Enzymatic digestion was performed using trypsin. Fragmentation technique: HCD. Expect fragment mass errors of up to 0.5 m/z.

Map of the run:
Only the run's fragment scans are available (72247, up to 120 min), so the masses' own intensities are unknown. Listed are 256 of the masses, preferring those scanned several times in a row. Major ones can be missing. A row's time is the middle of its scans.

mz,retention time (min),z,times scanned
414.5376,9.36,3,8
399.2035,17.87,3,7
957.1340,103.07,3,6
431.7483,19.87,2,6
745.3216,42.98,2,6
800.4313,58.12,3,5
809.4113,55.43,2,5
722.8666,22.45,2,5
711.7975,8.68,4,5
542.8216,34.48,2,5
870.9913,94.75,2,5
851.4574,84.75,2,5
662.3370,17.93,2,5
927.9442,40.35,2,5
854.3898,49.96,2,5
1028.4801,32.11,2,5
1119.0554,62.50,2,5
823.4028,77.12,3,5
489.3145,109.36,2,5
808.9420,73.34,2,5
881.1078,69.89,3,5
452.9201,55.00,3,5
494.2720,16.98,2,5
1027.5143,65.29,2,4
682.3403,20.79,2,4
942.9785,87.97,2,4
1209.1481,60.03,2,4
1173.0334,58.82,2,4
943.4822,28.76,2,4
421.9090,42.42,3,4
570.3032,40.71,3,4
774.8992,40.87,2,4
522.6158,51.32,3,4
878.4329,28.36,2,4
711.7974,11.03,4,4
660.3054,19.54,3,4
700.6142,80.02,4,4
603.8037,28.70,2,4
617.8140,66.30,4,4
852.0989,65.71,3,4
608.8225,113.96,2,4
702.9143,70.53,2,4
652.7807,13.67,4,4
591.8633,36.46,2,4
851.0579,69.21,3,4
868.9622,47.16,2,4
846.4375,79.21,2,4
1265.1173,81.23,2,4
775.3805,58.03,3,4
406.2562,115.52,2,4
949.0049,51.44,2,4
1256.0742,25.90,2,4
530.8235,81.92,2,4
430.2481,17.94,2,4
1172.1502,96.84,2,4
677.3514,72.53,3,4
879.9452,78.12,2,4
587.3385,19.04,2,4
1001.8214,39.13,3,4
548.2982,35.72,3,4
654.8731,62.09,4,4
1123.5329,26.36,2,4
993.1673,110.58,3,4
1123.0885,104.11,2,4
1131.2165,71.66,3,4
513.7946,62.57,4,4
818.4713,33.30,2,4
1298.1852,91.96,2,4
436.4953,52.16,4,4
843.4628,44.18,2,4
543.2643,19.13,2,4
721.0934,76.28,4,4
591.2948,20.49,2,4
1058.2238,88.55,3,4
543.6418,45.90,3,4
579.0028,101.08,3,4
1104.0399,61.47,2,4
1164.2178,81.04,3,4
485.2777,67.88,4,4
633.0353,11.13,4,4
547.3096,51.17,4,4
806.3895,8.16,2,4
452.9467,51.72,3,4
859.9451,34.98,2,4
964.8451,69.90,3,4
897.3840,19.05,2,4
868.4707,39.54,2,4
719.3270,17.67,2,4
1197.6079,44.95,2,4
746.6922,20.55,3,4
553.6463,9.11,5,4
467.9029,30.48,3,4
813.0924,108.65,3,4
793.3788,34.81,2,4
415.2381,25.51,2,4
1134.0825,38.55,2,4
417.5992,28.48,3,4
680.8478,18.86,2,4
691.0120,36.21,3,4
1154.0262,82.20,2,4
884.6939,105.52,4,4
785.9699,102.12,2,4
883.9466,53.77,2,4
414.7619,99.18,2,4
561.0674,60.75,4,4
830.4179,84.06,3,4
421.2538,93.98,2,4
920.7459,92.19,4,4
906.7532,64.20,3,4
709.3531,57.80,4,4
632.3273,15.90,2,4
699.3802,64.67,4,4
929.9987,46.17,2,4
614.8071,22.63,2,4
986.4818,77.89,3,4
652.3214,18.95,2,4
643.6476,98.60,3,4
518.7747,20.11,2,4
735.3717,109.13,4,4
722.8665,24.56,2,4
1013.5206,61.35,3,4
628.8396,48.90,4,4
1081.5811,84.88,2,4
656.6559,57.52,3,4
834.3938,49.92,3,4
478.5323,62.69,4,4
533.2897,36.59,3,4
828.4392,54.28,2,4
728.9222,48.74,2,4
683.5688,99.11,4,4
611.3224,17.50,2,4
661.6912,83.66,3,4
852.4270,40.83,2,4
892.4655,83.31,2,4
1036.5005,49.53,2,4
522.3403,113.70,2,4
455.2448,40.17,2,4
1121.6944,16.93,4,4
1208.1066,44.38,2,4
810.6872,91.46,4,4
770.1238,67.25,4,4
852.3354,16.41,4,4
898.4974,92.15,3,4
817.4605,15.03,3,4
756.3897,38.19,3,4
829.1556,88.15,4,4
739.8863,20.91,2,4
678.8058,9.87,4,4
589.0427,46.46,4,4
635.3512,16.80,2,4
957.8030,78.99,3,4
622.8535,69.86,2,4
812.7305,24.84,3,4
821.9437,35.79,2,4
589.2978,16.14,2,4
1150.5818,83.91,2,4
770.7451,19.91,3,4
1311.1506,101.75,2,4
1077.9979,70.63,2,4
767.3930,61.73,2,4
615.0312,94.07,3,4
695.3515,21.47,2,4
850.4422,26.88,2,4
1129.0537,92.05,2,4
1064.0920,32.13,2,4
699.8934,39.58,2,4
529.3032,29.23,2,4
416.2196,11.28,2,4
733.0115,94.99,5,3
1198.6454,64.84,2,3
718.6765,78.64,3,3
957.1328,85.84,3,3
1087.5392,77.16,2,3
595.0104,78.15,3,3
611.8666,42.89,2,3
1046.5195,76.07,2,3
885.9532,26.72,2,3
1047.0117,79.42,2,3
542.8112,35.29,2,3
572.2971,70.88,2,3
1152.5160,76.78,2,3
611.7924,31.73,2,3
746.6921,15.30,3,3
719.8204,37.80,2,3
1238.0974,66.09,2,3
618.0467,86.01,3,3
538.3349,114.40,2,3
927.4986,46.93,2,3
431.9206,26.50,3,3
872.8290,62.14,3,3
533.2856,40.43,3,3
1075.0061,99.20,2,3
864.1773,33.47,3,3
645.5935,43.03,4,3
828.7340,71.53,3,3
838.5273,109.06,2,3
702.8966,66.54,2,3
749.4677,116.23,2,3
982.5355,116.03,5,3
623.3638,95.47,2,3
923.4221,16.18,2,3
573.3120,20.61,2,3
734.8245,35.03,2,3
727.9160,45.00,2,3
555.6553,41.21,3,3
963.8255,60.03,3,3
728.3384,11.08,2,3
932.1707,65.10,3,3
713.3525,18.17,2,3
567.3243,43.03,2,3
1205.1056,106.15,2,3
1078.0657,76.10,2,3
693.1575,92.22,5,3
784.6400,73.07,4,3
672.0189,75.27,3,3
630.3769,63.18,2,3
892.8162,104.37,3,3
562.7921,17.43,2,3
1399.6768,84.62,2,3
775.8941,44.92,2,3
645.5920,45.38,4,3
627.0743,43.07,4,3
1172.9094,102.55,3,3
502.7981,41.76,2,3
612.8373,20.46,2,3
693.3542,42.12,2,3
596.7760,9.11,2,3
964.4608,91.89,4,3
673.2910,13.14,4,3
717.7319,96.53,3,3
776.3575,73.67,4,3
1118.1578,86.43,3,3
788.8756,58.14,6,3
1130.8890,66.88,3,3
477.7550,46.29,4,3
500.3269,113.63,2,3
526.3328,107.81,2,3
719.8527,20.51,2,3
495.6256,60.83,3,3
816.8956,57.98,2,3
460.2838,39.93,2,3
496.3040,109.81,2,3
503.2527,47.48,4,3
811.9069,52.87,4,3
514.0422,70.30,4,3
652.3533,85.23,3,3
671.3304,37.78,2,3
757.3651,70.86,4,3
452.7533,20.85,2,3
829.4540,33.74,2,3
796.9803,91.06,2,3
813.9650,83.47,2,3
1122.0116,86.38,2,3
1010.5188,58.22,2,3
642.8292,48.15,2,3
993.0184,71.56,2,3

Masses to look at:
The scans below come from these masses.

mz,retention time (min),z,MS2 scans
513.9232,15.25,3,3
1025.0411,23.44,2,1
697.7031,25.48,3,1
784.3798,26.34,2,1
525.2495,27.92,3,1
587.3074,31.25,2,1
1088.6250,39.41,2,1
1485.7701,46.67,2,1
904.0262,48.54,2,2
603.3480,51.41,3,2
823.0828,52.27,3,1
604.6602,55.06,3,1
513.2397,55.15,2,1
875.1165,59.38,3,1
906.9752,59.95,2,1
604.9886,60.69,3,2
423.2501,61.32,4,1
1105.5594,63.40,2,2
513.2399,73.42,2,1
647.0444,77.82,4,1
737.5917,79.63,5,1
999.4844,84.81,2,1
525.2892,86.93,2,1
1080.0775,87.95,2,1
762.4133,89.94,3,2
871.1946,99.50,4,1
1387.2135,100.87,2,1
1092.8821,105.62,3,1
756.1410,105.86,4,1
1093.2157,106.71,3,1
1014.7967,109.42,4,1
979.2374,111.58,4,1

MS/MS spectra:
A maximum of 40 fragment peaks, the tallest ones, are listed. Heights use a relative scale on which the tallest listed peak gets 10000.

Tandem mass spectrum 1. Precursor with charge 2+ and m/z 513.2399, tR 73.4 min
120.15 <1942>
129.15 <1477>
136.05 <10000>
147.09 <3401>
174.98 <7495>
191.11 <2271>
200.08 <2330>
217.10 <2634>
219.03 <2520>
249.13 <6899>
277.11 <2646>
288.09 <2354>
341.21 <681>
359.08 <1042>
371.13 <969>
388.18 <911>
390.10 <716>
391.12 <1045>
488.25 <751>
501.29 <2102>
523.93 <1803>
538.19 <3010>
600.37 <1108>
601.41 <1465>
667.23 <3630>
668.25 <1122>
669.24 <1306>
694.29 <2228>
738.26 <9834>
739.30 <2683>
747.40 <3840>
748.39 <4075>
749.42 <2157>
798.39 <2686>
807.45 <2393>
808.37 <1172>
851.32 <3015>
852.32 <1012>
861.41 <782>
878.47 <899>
Peak annotations: F immonium = 120.15, a1 = 147.09, b1 or y1 = 174.98, b2 = 288.09, b3-H2O = 341.21, b3 = 359.08, y3 = 391.12, b4 = 488.25, y4 = 538.19, y5 = 667.23, y5 isotope = 668.25, y6 = 738.26, y6 isotope = 739.30, y7 = 851.32, y7 isotope = 852.32
Best candidate: (carb)-MIAEFESR
Certainty: 70%
Close rivals: n/a

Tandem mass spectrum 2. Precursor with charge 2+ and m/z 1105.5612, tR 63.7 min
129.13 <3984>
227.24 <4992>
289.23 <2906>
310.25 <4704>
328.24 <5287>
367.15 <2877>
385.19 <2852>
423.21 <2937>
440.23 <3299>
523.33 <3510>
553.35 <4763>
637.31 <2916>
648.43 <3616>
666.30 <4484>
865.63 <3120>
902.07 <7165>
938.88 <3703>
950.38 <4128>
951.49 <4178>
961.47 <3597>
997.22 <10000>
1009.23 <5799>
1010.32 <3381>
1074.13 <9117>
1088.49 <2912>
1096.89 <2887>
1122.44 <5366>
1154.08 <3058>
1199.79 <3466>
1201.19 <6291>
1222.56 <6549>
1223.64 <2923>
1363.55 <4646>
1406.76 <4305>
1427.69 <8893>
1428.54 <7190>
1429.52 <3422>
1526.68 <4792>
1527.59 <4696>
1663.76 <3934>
Peak annotations: y1-H2O = 129.13, b2 = 227.24, y3 = 289.23, b3-H2O = 310.25, b3 = 328.24, b4-H2O = 423.21, y5 = 523.33, y6 = 637.31, b7-H2O = 666.30, y10 = 950.38, b11 = 1088.49, p-H2O 2+ = 1096.89, y12 = 1122.44, y15 = 1427.69, y15 isotope = 1428.54, y16 = 1526.68, y16 isotope = 1527.59
Best candidate: IITIGSVVGTM(ox)GN(deam)GGQANYAAAK
Certainty: 75%
Close rivals: IITIGSVVGTM(ox)GNGGQ(deam)ANYAAAK (5%)

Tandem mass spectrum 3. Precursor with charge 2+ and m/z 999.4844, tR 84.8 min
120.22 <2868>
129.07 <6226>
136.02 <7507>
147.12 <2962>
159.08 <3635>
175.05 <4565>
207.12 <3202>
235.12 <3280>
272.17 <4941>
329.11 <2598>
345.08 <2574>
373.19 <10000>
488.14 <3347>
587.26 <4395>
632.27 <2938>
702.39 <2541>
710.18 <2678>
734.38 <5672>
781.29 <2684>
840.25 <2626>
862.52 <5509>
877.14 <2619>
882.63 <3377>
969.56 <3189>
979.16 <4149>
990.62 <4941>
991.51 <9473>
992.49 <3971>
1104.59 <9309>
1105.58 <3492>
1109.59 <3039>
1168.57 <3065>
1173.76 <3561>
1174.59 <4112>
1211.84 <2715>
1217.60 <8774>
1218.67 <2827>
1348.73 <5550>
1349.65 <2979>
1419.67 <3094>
Peak annotations: F immonium = 120.22, y1 = 175.05, a2 = 207.12, b2 = 235.12, y2 = 272.17, y3 = 373.19, y4 = 488.14, y5 = 587.26, b6-H2O = 632.27, y12 2+ = 710.18, y6 = 734.38, b7 = 781.29, y7 = 862.52, y15 2+ = 882.63, p-H2O 2+ = 990.62, y8 = 991.51, y8 isotope = 992.49, y9 = 1104.59, y9 isotope = 1105.58, y10 = 1217.60, y10 isotope = 1218.67, y11 = 1348.73, y11 isotope = 1349.65, y12 = 1419.67
Best candidate: SFNDDAMLIEKFVDTPR
Certainty: 99%
Close rivals: n/a

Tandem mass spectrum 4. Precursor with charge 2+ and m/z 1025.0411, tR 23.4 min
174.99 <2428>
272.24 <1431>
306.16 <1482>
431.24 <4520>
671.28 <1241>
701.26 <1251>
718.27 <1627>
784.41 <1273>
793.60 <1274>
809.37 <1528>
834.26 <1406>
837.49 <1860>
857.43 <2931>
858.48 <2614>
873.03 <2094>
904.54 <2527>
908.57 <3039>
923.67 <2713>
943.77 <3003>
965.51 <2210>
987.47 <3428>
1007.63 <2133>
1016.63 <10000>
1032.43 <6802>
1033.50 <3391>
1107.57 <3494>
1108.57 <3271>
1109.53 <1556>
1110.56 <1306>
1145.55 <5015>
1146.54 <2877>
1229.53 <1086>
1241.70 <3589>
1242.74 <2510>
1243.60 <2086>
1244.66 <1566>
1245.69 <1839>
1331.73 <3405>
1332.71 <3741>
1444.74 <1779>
Peak annotations: y1 = 174.99, b3 = 306.16, y3 = 431.24, b7-NH3 = 701.26, b7 = 718.27, y7 or b9 = 904.54, y18 2+ = 943.77, y9 = 1032.43, y9 isotope = 1033.50, y10 = 1145.55, y10 isotope = 1146.54, b13-NH3 = 1229.53, y12 = 1331.73, y13 = 1444.74
Best candidate: YAAANNLSVIGATKEDKQR
Certainty: 99%
Close rivals: n/a

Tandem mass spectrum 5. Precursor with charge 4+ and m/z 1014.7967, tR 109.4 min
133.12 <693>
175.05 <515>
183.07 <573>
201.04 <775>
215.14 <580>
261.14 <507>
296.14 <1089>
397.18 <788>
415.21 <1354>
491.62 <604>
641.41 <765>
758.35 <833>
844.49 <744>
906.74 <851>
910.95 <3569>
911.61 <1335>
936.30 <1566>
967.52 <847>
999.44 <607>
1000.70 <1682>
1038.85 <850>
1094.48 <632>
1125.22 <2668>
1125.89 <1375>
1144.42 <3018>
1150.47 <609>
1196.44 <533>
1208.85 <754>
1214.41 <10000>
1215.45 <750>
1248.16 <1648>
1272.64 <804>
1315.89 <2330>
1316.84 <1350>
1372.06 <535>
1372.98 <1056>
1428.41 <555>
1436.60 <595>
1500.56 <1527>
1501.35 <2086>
Peak annotations: y1 = 175.05, b2-H2O = 183.07, b2 = 201.04, b3-H2O = 296.14, b4-H2O = 397.18, b4 = 415.21, y6 = 758.35, y8 = 999.44, y27 3+ = 1000.70, y30 3+ = 1125.22, y31 3+ = 1144.42, y19 2+ = 1150.47, y33 3+ = 1214.41, y22 2+ = 1272.64, y23 2+ = 1315.89, y24 2+ = 1372.06, y25 2+ = 1436.60, y27 2+ or y12-NH3 = 1500.56
Best candidate: LSITPLGPYIGAQISGADLTRPLSDNQFEQLYHAVLR as its M+2 isotope
Certainty: 70%
Close rivals: LSITPLGPYIGAQISGADLTRPLSDN(deam)QFEQLYHAVLR as its M+1 isotope (10%)

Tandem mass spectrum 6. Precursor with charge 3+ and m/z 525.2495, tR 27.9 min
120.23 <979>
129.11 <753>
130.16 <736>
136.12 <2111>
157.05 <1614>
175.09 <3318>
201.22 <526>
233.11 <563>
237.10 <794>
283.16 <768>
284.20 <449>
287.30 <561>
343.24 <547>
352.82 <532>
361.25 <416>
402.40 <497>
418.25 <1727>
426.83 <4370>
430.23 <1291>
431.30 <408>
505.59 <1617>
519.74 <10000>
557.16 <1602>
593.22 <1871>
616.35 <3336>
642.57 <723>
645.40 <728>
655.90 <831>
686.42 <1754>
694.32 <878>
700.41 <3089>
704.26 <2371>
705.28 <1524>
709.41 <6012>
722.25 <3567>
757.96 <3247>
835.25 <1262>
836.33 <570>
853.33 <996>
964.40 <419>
Peak annotations: F immonium = 120.23, a1 = 129.11, Y immonium = 136.12, y1-H2O = 157.05, y1 = 175.09, b2 = 343.24, y5 2+ = 361.25, y6 2+ = 426.83, b3 = 430.23, b3 isotope = 431.30, y4-NH3 = 557.16, b4 = 593.22, y9 2+ = 616.35, a5 = 694.32, b10 2+ = 700.41, b5-H2O or y5-NH3 = 704.26, y10 2+ = 709.41, b5 = 722.25, b6 = 853.33, y7-NH3 = 964.40
Best candidate: RWSYEMFRNER
Certainty: 99%
Close rivals: n/a

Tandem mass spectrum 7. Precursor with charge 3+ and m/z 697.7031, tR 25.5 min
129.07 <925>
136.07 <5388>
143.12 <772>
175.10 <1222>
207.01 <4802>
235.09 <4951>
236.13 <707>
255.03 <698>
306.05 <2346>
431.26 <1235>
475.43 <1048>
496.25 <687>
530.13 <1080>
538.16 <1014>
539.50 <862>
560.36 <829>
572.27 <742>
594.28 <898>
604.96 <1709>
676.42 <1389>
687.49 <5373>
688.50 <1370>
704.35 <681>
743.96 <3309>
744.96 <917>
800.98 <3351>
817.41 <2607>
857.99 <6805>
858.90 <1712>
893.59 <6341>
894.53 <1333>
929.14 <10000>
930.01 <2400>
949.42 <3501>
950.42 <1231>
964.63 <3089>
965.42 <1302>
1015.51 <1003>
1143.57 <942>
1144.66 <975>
Peak annotations: Y immonium = 136.07, y2-H2O 2+ = 143.12, y1 = 175.10, a2 = 207.01, b2 = 235.09, b3 = 306.05, y3 = 431.26, y13 3+ = 496.25, y9 2+ or b11 2+ = 538.16, y15 3+ = 572.27, y10 2+ = 594.28, y12 2+ = 687.49, y13 2+ = 743.96, y14 2+ = 800.98, y15 2+ = 857.99, y16 2+ = 893.59, y17 2+ = 929.14, y18 2+ = 964.63
Best candidate: YAAANNLSVIGATK(ac)EDKQR
Certainty: 30%
Close rivals: n/a

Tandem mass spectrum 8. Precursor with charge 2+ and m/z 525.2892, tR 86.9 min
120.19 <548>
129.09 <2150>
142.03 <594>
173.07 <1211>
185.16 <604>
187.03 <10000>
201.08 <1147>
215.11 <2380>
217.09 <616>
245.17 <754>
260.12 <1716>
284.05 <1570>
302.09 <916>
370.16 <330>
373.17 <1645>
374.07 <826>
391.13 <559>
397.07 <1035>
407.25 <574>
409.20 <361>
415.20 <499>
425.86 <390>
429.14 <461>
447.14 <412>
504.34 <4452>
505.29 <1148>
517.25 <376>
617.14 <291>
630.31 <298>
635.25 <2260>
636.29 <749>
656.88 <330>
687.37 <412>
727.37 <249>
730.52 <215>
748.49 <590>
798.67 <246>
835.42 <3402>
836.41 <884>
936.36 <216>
Peak annotations: F immonium = 120.19, a2 = 187.03, b2 = 215.11, y2 = 260.12, b3-H2O = 284.05, b3 = 302.09, b4-H2O = 397.07, y3 = 407.25, y7-H2O 2+ = 409.20, b4 = 415.20, y4 = 504.34, y4 isotope = 505.29, y5 = 635.25, y5 isotope = 636.29, y6 = 748.49, y7 = 835.42, y7 isotope = 836.41
Best candidate: DVSIMPFKI
Certainty: 99%
Close rivals: n/a

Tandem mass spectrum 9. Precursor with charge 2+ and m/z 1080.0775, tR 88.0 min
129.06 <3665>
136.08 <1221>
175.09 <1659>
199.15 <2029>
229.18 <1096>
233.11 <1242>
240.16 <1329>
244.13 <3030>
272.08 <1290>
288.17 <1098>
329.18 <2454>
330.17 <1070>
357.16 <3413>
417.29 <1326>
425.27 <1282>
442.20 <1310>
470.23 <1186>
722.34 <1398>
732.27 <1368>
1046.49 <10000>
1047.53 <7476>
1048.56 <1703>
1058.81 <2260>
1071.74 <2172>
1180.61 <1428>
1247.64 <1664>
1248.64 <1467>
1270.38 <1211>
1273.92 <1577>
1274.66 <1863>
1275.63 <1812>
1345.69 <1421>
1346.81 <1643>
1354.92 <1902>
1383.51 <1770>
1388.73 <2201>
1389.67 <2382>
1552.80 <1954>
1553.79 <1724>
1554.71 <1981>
Peak annotations: b2 = 129.06, y1 = 175.09, b3 = 244.13, y2 = 288.17, a4 = 329.18, b4 = 357.16, y3 = 417.29, a5 = 442.20, b5 = 470.23, y6 = 722.34, y9 = 1046.49, y9 isotope = 1047.53, y11 = 1274.66, y11 isotope = 1275.63, y12 = 1388.73, y12 isotope = 1389.67
Best candidate: AGDIITSLNGK(carb)PLNSFAELR
Certainty: 90%
Close rivals: n/a

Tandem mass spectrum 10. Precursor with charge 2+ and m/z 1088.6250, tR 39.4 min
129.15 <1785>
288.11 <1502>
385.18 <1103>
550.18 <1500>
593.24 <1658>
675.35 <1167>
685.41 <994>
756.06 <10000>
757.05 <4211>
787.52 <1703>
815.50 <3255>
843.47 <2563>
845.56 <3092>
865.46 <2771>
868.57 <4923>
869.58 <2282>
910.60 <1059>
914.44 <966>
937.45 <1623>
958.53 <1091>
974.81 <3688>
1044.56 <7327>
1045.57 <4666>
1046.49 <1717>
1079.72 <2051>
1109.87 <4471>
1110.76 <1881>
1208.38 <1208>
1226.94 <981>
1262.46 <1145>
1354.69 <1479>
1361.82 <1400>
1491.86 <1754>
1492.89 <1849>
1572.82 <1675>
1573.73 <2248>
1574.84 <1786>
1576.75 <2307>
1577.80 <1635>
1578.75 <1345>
Peak annotations: y1-H2O = 129.15, b6 = 685.41, y8 = 815.50, y17 2+ or b17 2+ = 910.60, y9 = 914.44, b8 = 937.45, y18 2+ = 974.81, p-H2O 2+ = 1079.72, b11 = 1262.46, y13 = 1354.69, b12 = 1361.82, y14 = 1491.86, y14 isotope = 1492.89
Best candidate: LDKSQIHDIVLVGGSTRIPK
Certainty: 90%
Close rivals: n/a

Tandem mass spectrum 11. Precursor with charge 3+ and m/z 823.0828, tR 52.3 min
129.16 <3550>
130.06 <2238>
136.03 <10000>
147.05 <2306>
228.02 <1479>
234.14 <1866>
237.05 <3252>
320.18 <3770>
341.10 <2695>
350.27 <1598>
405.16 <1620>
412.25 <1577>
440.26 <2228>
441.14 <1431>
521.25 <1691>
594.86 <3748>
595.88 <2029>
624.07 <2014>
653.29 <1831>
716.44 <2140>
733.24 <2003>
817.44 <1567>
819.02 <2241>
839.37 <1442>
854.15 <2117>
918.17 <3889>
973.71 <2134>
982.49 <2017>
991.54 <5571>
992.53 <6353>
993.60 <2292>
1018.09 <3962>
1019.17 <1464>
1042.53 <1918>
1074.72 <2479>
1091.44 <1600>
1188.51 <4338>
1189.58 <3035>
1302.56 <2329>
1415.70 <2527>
Peak annotations: no ion series assigned
Best candidate: no reliable match

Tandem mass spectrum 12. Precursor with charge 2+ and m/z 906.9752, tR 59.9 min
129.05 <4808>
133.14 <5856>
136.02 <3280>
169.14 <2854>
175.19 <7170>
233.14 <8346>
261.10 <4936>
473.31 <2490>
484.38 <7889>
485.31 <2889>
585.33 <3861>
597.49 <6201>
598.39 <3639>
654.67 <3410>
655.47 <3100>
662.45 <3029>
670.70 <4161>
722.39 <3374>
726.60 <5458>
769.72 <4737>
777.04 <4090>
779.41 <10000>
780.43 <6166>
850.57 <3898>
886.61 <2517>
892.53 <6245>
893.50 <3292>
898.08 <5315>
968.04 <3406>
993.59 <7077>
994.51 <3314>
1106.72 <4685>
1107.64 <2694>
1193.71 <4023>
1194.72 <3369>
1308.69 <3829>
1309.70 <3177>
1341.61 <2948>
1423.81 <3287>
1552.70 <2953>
Peak annotations: y1 = 175.19, a2 = 233.14, b2 = 261.10, y4 = 484.38, y4 isotope = 485.31, y5 = 585.33, y11 2+ = 597.49, y6 = 722.39, y14 2+ = 777.04, y7 = 779.41, y7 isotope = 780.43, y15 2+ = 850.57, y8 = 892.53, y8 isotope = 893.50, p-H2O 2+ = 898.08, y9 = 993.59, y9 isotope = 994.51, y10 = 1106.72, y10 isotope = 1107.64, y11 = 1193.71, y11 isotope = 1194.72, y12 = 1308.69, y12 isotope = 1309.70, y13 = 1423.81, y14 = 1552.70
Best candidate: IFEDN(deam)SLTIGHTPLVR
Certainty: 95%
Close rivals: n/a

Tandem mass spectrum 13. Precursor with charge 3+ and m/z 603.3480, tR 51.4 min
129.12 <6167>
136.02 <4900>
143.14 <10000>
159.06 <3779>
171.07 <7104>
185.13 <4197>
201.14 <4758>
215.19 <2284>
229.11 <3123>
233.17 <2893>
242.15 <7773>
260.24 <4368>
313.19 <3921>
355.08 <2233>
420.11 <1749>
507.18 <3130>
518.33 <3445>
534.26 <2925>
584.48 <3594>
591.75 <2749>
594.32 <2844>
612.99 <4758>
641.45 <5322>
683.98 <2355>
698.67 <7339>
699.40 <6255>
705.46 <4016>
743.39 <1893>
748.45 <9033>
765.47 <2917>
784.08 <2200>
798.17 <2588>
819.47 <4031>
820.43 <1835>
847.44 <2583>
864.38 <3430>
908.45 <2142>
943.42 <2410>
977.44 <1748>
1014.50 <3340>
Peak annotations: y1-H2O = 129.12, a2 = 143.14, b2 = 171.07, b3 = 242.15, b4 = 313.19, y5 = 518.33, y12 2+ = 612.99, y13 2+ = 641.45, y14 2+ = 698.67, y15 2+ = 748.45, y16 2+ = 784.08, y17 2+ = 819.47, b10-H2O = 847.44, y9 = 943.42, y10 = 1014.50
Best candidate: AVAAVN(deam)GPIAQALIGKDAK
Certainty: 50%
Close rivals: AVAAVN(deam)GPIAQAILGKDAK (50%)

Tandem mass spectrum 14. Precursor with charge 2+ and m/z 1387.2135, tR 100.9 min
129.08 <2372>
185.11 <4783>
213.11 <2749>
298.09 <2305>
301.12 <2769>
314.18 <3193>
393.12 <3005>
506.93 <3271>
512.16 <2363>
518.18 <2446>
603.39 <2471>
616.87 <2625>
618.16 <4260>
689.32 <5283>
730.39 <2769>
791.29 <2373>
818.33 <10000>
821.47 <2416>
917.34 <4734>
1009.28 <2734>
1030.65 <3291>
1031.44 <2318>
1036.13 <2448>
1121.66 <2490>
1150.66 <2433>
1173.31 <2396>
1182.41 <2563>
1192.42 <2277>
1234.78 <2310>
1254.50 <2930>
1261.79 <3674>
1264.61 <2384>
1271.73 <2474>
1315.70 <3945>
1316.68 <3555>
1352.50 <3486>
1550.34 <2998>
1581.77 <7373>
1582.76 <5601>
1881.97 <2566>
Peak annotations: y1-H2O = 129.08, a2 = 185.11, b2 = 213.11, b3 = 314.18, y6 = 618.16, y7 = 689.32, y15 2+ = 791.29, y8 = 818.33, b7 = 821.47, y9 = 917.34, y10 = 1030.65, b11 = 1192.42, y12 = 1271.73, y15 = 1581.77, y15 isotope = 1582.76, y18 = 1881.97
Best candidate: LVTYQTDAN(deam)GQPVNQILVEAATDIAK
Certainty: 80%
Close rivals: LVTYQTDANGQ(deam)PVNQILVEAATDIAK (10%)

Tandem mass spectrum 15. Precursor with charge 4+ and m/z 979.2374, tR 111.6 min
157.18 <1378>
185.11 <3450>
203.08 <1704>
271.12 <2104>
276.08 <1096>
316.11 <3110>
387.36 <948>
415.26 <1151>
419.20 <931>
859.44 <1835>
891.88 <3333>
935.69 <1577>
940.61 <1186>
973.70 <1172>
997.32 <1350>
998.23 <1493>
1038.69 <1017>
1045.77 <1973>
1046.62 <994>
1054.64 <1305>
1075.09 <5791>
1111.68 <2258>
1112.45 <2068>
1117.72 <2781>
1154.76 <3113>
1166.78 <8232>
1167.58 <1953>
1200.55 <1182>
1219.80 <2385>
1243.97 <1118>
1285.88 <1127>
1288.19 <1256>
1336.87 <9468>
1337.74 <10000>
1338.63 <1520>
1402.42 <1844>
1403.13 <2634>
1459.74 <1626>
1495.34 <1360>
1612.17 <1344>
Peak annotations: a2 or y1-H2O = 157.18, b2 = 185.11, b3 = 316.11, b4 = 415.26, y23 3+ = 859.44, y24 3+ = 891.88, y18 2+ or y9-H2O = 997.32, y28 3+ or y19-NH3 2+ = 1045.77, y22 2+ = 1219.80, y23 2+ = 1288.19, y24 2+ = 1336.87, y25 2+ = 1402.42
Best candidate: IAMVFQSFALMPHMTVLDNTAFGMELAGINAEERR as its M+3 isotope
Certainty: 55%
Close rivals: IAMVFQSFALMPHMTVLDN(deam)TAFGMELAGINAEERR as its M+2 isotope (20%); IAMVFQSFALMPHMTVLDNTAFGMELAGIN(deam)AEERR as its M+2 isotope (10%)

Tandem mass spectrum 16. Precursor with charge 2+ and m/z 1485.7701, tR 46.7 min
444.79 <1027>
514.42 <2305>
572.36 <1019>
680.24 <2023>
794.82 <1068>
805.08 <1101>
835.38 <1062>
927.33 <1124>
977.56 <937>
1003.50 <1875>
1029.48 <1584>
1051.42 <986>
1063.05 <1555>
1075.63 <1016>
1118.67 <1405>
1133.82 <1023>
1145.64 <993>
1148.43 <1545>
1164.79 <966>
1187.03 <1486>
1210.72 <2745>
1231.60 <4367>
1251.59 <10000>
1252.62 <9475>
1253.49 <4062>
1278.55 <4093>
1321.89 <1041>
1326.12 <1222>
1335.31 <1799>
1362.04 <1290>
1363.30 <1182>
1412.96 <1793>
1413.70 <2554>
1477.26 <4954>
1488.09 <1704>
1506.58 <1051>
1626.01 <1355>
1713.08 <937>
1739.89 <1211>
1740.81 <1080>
Peak annotations: y6 = 572.36, b9 = 1003.50, b20 2+ = 1118.67, y11 = 1145.64, b11 = 1231.60, b23 2+ = 1278.55, b25 2+ = 1363.30, b26 2+ = 1412.96, y16 = 1739.89, y16 isotope = 1740.81
Best candidate: VPLHTLRADIDYNTSEAHTTYGVIGVK
Certainty: 90%
Close rivals: n/a

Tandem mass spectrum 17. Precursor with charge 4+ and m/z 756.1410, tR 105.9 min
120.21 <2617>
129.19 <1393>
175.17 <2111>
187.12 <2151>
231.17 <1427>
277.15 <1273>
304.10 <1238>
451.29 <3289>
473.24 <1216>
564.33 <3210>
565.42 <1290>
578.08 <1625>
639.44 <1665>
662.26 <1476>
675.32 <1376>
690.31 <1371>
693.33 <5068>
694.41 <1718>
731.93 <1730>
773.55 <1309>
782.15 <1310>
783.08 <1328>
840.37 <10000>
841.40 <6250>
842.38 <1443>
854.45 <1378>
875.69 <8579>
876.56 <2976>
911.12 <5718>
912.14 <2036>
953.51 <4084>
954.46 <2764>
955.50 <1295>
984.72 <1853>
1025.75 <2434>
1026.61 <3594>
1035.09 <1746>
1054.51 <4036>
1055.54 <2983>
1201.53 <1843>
Peak annotations: F immonium = 120.21, a1 = 129.19, y1 = 175.17, y2 = 304.10, y3 = 451.29, y4 = 564.33, y4 isotope = 565.42, b11 2+ = 639.44, b5 = 662.26, y5-H2O or b12 2+ = 675.32, b20 3+ = 690.31, y5 = 693.33, y5 isotope = 694.41, b14 2+ = 731.93, b15-H2O 2+ = 773.55, y6 = 840.37, y6 isotope = 841.40, b17 2+ = 875.69, b18 2+ = 911.12, y7 = 953.51, y7 isotope = 954.46, b19 2+ = 984.72, b20 2+ = 1035.09, y8 = 1054.51, y9 = 1201.53
Best candidate: RLYNDKVIAGFAGGTADAFTLFELFER
Certainty: 99%
Close rivals: n/a

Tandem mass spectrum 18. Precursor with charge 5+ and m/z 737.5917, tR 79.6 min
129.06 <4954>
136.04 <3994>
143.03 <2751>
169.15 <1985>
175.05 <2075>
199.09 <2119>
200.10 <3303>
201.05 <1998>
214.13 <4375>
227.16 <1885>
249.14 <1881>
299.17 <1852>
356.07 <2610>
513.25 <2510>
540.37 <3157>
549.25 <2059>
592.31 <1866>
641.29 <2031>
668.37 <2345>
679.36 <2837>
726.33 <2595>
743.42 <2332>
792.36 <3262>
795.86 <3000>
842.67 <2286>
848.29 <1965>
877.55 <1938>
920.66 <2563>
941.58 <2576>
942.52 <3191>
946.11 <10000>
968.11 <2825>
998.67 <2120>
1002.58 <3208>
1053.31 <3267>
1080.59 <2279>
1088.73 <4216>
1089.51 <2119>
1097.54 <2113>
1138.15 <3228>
Peak annotations: y1-H2O = 129.06, b2-NH3 = 199.09, b5 = 540.37, b10 2+ = 549.25, y5 = 592.31, b6 = 641.29, y6 = 679.36, y21 3+ = 726.33, y7 = 792.36, y18 2+ = 946.11, y19 2+ = 1002.58, y20 2+ = 1053.31, b10-NH3 = 1080.59, y21 2+ = 1088.73, b10 = 1097.54, y22 2+ = 1138.15
Best candidate: QSKPVTTPEEIAQVATISANGD(me)KDIGNIISDAMKK
Certainty: 15%
Close rivals: QSKPVTTPEEIAQVATISANGDKD(me)IGNIISDAMKK (15%); QSKPVTTPEEIAQVATISANGDK(me)DIGNIISDAMKK (5%)

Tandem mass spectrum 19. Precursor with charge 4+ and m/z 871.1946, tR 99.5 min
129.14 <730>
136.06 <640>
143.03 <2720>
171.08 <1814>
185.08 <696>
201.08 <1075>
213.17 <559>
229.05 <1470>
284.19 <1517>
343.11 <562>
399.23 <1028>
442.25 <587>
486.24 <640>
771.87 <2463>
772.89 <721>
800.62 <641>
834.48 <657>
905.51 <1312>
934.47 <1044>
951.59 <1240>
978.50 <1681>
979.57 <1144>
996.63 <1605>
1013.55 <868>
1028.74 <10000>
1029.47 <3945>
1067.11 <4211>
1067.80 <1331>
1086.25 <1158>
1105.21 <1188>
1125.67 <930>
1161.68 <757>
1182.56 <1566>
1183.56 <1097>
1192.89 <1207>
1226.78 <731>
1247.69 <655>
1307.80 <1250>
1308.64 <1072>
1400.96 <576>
Peak annotations: y1-H2O = 129.14, Y immonium = 136.06, a2 = 143.03, b2 = 171.08, b3 = 284.19, b4 = 399.23, y15 2+ = 834.48, y24 3+ = 905.51, y25 3+ = 934.47, y9 = 978.50, y9 isotope = 979.57, b10-H2O = 1013.55, y28 3+ = 1028.74, y29 3+ = 1067.11, y10 = 1125.67, y21 2+ = 1161.68, y11 = 1182.56, y11 isotope = 1183.56, y23 2+ or b25-H2O 2+ = 1307.80, y25 2+ = 1400.96
Best candidate: GLIDPGESVYEAANRELKEEVGFGANDLTFLK
Certainty: 90%
Close rivals: n/a

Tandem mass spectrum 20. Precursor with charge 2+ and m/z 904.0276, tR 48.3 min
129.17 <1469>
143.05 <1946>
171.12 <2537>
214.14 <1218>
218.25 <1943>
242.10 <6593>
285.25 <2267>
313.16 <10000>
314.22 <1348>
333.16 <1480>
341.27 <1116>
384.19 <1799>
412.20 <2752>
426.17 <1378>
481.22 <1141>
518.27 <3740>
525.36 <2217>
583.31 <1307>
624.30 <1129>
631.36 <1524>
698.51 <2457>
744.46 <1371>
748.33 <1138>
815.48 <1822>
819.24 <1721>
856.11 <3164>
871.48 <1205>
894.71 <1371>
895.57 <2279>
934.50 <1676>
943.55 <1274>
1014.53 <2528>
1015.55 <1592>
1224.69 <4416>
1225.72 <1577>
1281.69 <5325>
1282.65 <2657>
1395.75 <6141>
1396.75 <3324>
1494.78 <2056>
Peak annotations: a2 = 143.05, b2 = 171.12, a3 = 214.14, y2 = 218.25, b3 = 242.10, a4 = 285.25, b4 = 313.16, y3 = 333.16, a5 = 384.19, b5 = 412.20, y5 = 518.27, b7 = 583.31, y6 = 631.36, y14 2+ = 698.51, y7 = 744.46, y8 = 815.48, y17 2+ = 819.24, y9 = 943.55, y10 = 1014.53, y10 isotope = 1015.55, y12 = 1224.69, y12 isotope = 1225.72, y13 = 1281.69, y13 isotope = 1282.65, y14 = 1395.75, y14 isotope = 1396.75, y15 = 1494.78
Best candidate: AVAAVNGPIAQALIGKDAK
Certainty: 50%
Close rivals: AVAAVNGPIAQAILGKDAK (50%)

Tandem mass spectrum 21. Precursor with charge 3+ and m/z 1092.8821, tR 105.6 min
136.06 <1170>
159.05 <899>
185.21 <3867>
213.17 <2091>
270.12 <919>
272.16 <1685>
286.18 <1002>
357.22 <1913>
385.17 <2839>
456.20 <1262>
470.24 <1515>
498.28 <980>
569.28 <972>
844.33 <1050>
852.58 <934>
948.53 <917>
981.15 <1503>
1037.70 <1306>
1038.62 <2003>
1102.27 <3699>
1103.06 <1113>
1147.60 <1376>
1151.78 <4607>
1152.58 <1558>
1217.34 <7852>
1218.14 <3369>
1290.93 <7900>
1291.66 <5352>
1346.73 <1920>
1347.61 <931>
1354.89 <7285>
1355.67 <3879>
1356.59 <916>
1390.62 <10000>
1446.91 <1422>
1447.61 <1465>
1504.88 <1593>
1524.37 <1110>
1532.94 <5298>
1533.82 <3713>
Peak annotations: a2 = 185.21, b2 = 213.17, b3 = 270.12, y2 = 272.16, a4 = 357.22, b4 = 385.17, a5 = 470.24, b5 = 498.28, b6 = 569.28, b8 = 844.33, y15 2+ = 852.58, y8 = 948.53, y18 2+ = 981.15, y20 2+ = 1102.27, y10 = 1147.60, y21 2+ = 1151.78, y22 2+ = 1217.34, y23 2+ = 1290.93, y24 2+ = 1354.89, y25 2+ = 1390.62, y26 2+ = 1446.91, y28 2+ = 1532.94
Best candidate: IVGDLAQFMVQNGLSRAEAEAQAEELSFPR
Certainty: 99%
Close rivals: n/a

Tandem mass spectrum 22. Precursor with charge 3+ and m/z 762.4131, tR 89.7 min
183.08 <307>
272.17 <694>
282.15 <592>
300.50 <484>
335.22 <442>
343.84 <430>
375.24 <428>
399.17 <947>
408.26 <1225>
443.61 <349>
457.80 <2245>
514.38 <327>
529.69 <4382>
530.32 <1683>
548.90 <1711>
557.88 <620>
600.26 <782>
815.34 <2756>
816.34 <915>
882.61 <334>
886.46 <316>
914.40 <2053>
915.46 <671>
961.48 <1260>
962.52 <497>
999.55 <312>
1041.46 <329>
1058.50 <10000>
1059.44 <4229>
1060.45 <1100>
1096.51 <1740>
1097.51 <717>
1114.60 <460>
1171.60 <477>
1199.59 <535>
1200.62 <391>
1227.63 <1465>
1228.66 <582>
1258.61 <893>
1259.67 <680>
Peak annotations: b2 = 272.17, y3 = 375.24, b4-NH3 or b8-H2O 2+ = 399.17, b8 2+ = 408.26, b9 2+ = 457.80, b10 2+ = 514.38, y9 2+ = 529.69, b11-H2O 2+ = 548.90, b11 2+ = 557.88, b6 = 600.26, b8 = 815.34, b8 isotope = 816.34, a9 = 886.46, b9 = 914.40, b9 isotope = 915.46, y8 = 961.48, y8 isotope = 962.52, y9-NH3 = 1041.46, y9 = 1058.50, y9 isotope = 1059.44, b11-H2O = 1096.51, b11 = 1114.60, y10 = 1171.60, b12 = 1227.63, b12 isotope = 1228.66, y11 = 1258.61, y11 isotope = 1259.67
Best candidate: RN(deam)SGLASQVISLPPFQVDLSR
Certainty: 75%
Close rivals: RN(deam)SGLASQVISIPPFQVDLSR (20%)

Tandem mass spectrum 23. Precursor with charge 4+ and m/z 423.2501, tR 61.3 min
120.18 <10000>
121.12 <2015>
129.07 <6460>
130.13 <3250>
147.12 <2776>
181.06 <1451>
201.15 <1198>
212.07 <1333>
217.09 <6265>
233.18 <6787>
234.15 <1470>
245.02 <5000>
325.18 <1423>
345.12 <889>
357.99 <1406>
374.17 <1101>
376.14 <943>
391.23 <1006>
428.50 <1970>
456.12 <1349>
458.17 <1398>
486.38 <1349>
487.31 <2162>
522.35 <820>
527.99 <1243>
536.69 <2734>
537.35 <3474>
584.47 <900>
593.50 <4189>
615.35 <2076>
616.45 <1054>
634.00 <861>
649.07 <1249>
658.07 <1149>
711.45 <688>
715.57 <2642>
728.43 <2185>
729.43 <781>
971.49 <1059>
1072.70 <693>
Peak annotations: F immonium = 120.18, y1-H2O = 129.07, y1 = 147.12, a2 = 233.18, y3 = 374.17, b3 = 376.14, y8 2+ = 486.38, y4 = 487.31, y9-H2O 2+ = 527.99, y9 2+ = 536.69, y10-H2O 2+ = 584.47, y10 2+ = 593.50, y5 = 615.35, y5 isotope = 616.45, y11-H2O 2+ = 649.07, y11 2+ = 658.07, y6-NH3 = 711.45, y12 2+ = 715.57, y6 = 728.43, y6 isotope = 729.43, y8 = 971.49, y9 = 1072.70
Best candidate: FIDELTDKLKLNLK
Certainty: 99%
Close rivals: n/a

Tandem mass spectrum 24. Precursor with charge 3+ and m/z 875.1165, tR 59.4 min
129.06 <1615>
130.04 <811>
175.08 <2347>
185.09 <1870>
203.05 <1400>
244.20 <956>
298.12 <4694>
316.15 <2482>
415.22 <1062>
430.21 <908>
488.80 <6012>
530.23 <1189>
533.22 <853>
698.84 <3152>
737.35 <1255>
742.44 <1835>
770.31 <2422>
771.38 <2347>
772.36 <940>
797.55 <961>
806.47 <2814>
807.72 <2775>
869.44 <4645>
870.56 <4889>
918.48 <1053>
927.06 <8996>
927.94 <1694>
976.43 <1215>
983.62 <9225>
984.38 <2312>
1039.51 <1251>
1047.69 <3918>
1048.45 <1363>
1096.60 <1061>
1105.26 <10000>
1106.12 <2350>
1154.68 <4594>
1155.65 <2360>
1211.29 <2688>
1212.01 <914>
Peak annotations: y1 = 175.08, b2-H2O = 185.09, b2 = 203.05, b3-H2O = 298.12, b3 = 316.15, b4 = 415.22, y8 2+ = 488.80, b5 = 530.23, y4 = 533.22, y12 2+ or y18 3+ = 698.84, y19 3+ = 737.35, y13 2+ = 742.44, y20 3+ = 770.31, y14-H2O 2+ = 797.55, y14 2+ = 806.47, y21 3+ = 807.72, p-H2O 3+ = 869.44, y15 2+ = 870.56, y16 2+ = 927.06, y8 = 976.43, y17 2+ = 983.62, y18 2+ = 1047.69, y19 2+ = 1105.26, y20 2+ = 1154.68, y21 2+ = 1211.29
Best candidate: TTLVDKLLQQSGTFDSRAETQER
Certainty: 99%
Close rivals: n/a

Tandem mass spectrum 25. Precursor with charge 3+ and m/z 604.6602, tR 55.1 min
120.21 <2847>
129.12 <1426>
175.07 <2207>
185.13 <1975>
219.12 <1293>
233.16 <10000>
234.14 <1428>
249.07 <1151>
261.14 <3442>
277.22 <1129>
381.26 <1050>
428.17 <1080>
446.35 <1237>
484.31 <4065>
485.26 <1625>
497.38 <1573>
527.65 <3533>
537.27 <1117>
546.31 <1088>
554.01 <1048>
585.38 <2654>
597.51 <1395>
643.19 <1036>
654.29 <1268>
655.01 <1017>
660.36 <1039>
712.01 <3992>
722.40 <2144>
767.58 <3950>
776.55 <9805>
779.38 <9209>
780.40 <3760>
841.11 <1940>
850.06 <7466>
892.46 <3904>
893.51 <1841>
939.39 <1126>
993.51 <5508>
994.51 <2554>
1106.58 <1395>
Against scan 12, the neutral mass is about 0.98 Da lighter. The peaks in common include that scan's y5, y6, y7, y8, y9, y10, y11 2+ and y14 2+.
Peak annotations: y1 = 175.07, a2 = 233.16, b2 = 261.14, y4 = 484.31, y4 isotope = 485.26, y9 2+ = 497.38, y10 2+ = 554.01, y5 = 585.38, y11 2+ = 597.51, y12 2+ = 654.29, y13 2+ = 712.01, y6 = 722.40, y14 2+ = 776.55, y7 = 779.38, y7 isotope = 780.40, y15-H2O 2+ = 841.11, y15 2+ = 850.06, y8 = 892.46, y8 isotope = 893.51, y9 = 993.51, y9 isotope = 994.51, y10 = 1106.58
Best candidate: IFEDNSLTIGHTPLVR
Certainty: 99%
Close rivals: n/a

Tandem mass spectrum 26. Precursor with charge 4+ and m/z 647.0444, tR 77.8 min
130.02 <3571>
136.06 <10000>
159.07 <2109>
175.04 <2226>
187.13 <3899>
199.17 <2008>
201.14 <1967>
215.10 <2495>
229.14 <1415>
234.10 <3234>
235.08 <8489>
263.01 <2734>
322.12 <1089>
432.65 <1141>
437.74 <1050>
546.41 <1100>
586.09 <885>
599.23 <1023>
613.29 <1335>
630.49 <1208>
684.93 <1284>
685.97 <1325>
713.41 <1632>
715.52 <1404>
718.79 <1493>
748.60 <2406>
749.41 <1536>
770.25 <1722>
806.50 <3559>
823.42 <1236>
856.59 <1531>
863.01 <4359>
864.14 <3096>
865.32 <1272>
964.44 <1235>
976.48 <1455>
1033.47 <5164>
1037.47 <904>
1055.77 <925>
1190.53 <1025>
Peak annotations: no ion series assigned
Best candidate: no reliable match

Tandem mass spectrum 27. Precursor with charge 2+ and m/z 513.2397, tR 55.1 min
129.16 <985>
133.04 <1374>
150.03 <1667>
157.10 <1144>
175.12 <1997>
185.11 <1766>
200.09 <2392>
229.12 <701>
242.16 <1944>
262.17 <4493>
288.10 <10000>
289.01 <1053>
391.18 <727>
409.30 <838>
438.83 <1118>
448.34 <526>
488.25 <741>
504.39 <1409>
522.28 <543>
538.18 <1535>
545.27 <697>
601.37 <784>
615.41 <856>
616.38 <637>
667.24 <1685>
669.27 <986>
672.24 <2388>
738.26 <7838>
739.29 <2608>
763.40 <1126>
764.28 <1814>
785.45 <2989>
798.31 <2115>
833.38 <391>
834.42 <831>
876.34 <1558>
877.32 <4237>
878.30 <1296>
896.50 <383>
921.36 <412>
Peak annotations: y1-H2O = 157.10, y1 = 175.12, y2 = 262.17, b2 = 288.10, y3 = 391.18, b4 = 488.25, p-H2O 2+ = 504.39, y4 = 538.18, y5 = 667.24, y6 = 738.26, y6 isotope = 739.29, b6 = 764.28
Best candidate: (carb)-MIAEFESR
Certainty: 80%
Close rivals: n/a

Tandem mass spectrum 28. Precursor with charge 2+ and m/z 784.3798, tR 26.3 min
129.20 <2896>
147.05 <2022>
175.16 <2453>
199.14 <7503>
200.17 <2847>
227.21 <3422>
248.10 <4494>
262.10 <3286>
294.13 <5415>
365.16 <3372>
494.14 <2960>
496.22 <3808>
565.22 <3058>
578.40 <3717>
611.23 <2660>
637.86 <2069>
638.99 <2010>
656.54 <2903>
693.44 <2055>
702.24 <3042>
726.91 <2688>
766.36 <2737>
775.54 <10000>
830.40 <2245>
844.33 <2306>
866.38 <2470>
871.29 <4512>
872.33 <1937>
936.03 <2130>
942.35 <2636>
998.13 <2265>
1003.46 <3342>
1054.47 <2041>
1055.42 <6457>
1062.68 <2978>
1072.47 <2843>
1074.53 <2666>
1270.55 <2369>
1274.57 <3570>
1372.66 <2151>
Peak annotations: y1 = 147.05, y2 = 248.10, b2 = 294.13, b3 = 365.16, b4 = 494.14, y4 = 496.22, b5 = 565.22, y5 = 611.23, y12 2+ = 637.86, b6 = 702.24, p-H2O 2+ = 775.54, b8 = 844.33, y8 = 866.38, y9 = 1003.46, b10-H2O = 1054.47, b10-NH3 = 1055.42, b10 = 1072.47, y10 = 1074.53, y12 = 1274.57
Best candidate: (fo)-HQAEAHAAIDTFTK
Certainty: 50%
Close rivals: n/a

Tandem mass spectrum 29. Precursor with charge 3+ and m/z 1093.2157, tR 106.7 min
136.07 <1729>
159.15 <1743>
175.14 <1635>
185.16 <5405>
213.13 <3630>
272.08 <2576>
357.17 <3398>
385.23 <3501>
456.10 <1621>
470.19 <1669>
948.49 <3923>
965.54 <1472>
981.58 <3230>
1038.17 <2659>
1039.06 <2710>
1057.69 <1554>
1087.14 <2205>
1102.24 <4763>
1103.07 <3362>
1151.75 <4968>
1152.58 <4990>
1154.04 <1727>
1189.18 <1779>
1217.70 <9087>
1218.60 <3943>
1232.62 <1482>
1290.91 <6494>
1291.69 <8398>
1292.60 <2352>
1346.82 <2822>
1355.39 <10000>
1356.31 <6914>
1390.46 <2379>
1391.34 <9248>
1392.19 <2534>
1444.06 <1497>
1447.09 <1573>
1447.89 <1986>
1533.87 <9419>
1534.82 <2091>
Peak annotations: y1 = 175.14, a2 = 185.16, b2 = 213.13, y2 = 272.08, b4 = 385.23, a5 = 470.19, y8 = 948.49, b18 2+ = 965.54, y18 2+ = 981.58, p-H2O 3+ = 1087.14, y20 2+ = 1102.24, y21 2+ = 1151.75, y22 2+ = 1217.70, y23 2+ = 1290.91, y24 2+ = 1355.39, y25 2+ = 1390.46, y26 2+ = 1447.09
Best candidate: IVGDLAQFMVQNGLSRAEAEAQ(deam)AEELSFPR
Certainty: 50%
Close rivals: IVGDLAQFMVQNGLSRAEAEAQAEELSFPR as its M+1 isotope (20%); IVGDLAQFMVQN(deam)GLSRAEAEAQAEELSFPR (10%)

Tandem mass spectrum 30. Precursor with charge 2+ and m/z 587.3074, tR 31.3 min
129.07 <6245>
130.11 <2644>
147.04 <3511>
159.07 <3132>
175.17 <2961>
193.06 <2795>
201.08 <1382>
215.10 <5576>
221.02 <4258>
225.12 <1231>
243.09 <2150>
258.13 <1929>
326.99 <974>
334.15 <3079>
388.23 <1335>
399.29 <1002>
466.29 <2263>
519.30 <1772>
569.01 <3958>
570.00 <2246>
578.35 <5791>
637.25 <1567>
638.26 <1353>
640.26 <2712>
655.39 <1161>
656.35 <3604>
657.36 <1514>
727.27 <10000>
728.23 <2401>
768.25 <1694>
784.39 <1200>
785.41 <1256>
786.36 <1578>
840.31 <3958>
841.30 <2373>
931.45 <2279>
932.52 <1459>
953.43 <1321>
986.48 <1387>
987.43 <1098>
Peak annotations: y1-H2O = 129.07, y1 = 147.04, a2 = 215.10, b2-H2O = 225.12, b2 = 243.09, y2-NH3 = 258.13, y3 = 388.23, y7 2+ = 466.29, y4 = 519.30, p-H2O 2+ = 578.35, b5-H2O = 637.25, b5 = 655.39, y5 = 656.35, y5 isotope = 657.36, b6-H2O = 768.25, y6 = 784.39, b6 = 786.36, y7 = 931.45, y7 isotope = 932.52
Best candidate: ELFQHMLQK
Certainty: 99%
Close rivals: n/a

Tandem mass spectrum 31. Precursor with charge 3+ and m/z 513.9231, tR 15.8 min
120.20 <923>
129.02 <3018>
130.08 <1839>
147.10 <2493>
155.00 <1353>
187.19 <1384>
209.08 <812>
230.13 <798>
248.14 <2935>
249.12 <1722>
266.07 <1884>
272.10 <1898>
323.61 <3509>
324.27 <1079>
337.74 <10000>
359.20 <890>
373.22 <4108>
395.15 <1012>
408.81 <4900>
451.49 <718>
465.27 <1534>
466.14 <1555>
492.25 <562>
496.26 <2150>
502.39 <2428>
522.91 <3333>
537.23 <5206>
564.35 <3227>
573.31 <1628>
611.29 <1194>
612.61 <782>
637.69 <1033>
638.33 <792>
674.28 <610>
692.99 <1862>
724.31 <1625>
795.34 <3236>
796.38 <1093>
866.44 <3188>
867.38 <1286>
Peak annotations: F immonium = 120.20, y1-H2O = 129.02, y1 = 147.10, y2-H2O = 230.13, y2 = 248.14, b2 = 266.07, b6 2+ = 337.74, y10 3+ = 359.20, b7 2+ = 373.22, y3 = 395.15, b8 2+ = 408.81, b9 2+ or b13 3+ = 465.27, b4 = 466.14, y4 = 496.26, y9 2+ = 502.39, b10 2+ = 522.91, b5 = 537.23, b11-H2O 2+ = 564.35, b11 2+ = 573.31, y5 = 611.29, y12 2+ or b12-H2O 2+ = 637.69, b6 = 674.28, y13-H2O 2+ = 692.99, y6 = 724.31, y7 = 795.34, y7 isotope = 796.38, y8 = 866.44, y8 isotope = 867.38
Best candidate: HQAEAHAAIDTFTK
Certainty: 99%
Close rivals: n/a

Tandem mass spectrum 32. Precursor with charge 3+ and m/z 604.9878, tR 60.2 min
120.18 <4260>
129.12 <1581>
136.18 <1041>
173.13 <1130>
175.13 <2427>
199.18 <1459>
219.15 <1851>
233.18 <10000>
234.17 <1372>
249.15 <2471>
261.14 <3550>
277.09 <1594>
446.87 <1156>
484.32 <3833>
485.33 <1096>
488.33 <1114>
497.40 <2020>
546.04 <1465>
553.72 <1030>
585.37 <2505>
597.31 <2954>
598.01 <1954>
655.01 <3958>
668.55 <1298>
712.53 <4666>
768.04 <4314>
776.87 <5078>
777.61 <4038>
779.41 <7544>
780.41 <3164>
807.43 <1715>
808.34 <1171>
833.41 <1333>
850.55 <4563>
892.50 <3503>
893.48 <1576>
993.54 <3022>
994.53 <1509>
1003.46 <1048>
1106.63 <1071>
Same neutral mass as scan 12, at another charge and at about the same time. The peaks in common include scan 12's y5, y7, y8, y9, y10, y11 2+, y14 2+ and y15 2+.
Peak annotations: F immonium = 120.18, y1 = 175.13, a2 = 233.18, b2 = 261.14, y8 2+ = 446.87, y4 = 484.32, y4 isotope = 485.33, y9-H2O 2+ = 488.33, y9 2+ = 497.40, y10 2+ = 553.72, y5 = 585.37, y11 2+ = 597.31, y12 2+ = 655.01, y13 2+ = 712.53, y14-H2O 2+ = 768.04, y14 2+ = 776.87, y7 = 779.41, y7 isotope = 780.41, y15 2+ = 850.55, y8 = 892.50, y8 isotope = 893.48, y9 = 993.54, y9 isotope = 994.53, y10 = 1106.63
Best candidate: IFEDN(deam)SLTIGHTPLVR
Certainty: 90%
Close rivals: n/a

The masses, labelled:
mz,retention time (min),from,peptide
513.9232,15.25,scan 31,HQAEAHAAIDTFTK
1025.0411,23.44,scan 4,YAAANNLSVIGATKEDKQR
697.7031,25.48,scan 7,YAAANNLSVIGATK(ac)EDKQR (only a guess)
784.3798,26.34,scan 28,(fo)-HQAEAHAAIDTFTK (only a guess)
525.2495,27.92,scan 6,RWSYEMFRNER
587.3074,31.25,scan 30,ELFQHMLQK
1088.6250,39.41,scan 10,LDKSQIHDIVLVGGSTRIPK
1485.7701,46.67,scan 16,VPLHTLRADIDYNTSEAHTTYGVIGVK
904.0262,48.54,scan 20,AVAAVNGPIAQALIGKDAK (I or L uncertain)
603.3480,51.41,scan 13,AVAAVN(deam)GPIAQALIGKDAK (I or L uncertain)
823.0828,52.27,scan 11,unlabelled
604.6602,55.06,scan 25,IFEDNSLTIGHTPLVR
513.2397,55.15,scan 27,(carb)-MIAEFESR (uncertain)
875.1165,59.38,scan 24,TTLVDKLLQQSGTFDSRAETQER
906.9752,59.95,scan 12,IFEDN(deam)SLTIGHTPLVR
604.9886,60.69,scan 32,IFEDN(deam)SLTIGHTPLVR
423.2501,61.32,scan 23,FIDELTDKLKLNLK
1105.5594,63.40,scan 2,IITIGSVVGTM(ox)GN(deam)GGQANYAAAK (uncertain)
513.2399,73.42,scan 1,(carb)-MIAEFESR (uncertain)
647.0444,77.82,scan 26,unlabelled
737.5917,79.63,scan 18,QSKPVTTPEEIAQVATISANGD(me)KDIGNIISDAMKK (only a guess)
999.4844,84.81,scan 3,SFNDDAMLIEKFVDTPR
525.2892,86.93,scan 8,DVSIMPFKI
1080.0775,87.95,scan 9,AGDIITSLNGK(carb)PLNSFAELR
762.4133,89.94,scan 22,RN(deam)SGLASQVISLPPFQVDLSR (I or L uncertain)
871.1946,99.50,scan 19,GLIDPGESVYEAANRELKEEVGFGANDLTFLK
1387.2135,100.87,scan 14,LVTYQTDAN(deam)GQPVNQILVEAATDIAK (site uncertain)
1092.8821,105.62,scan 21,IVGDLAQFMVQNGLSRAEAEAQAEELSFPR
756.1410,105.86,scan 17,RLYNDKVIAGFAGGTADAFTLFELFER
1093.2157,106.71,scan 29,IVGDLAQFMVQNGLSRAEAEAQ(deam)AEELSFPR (only a guess)
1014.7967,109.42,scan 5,LSITPLGPYIGAQISGADLTRPLSDNQFEQLYHAVLR as its M+2 isotope (uncertain)
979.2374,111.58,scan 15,IAMVFQSFALMPHMTVLDNTAFGMELAGINAEERR as its M+3 isotope (uncertain)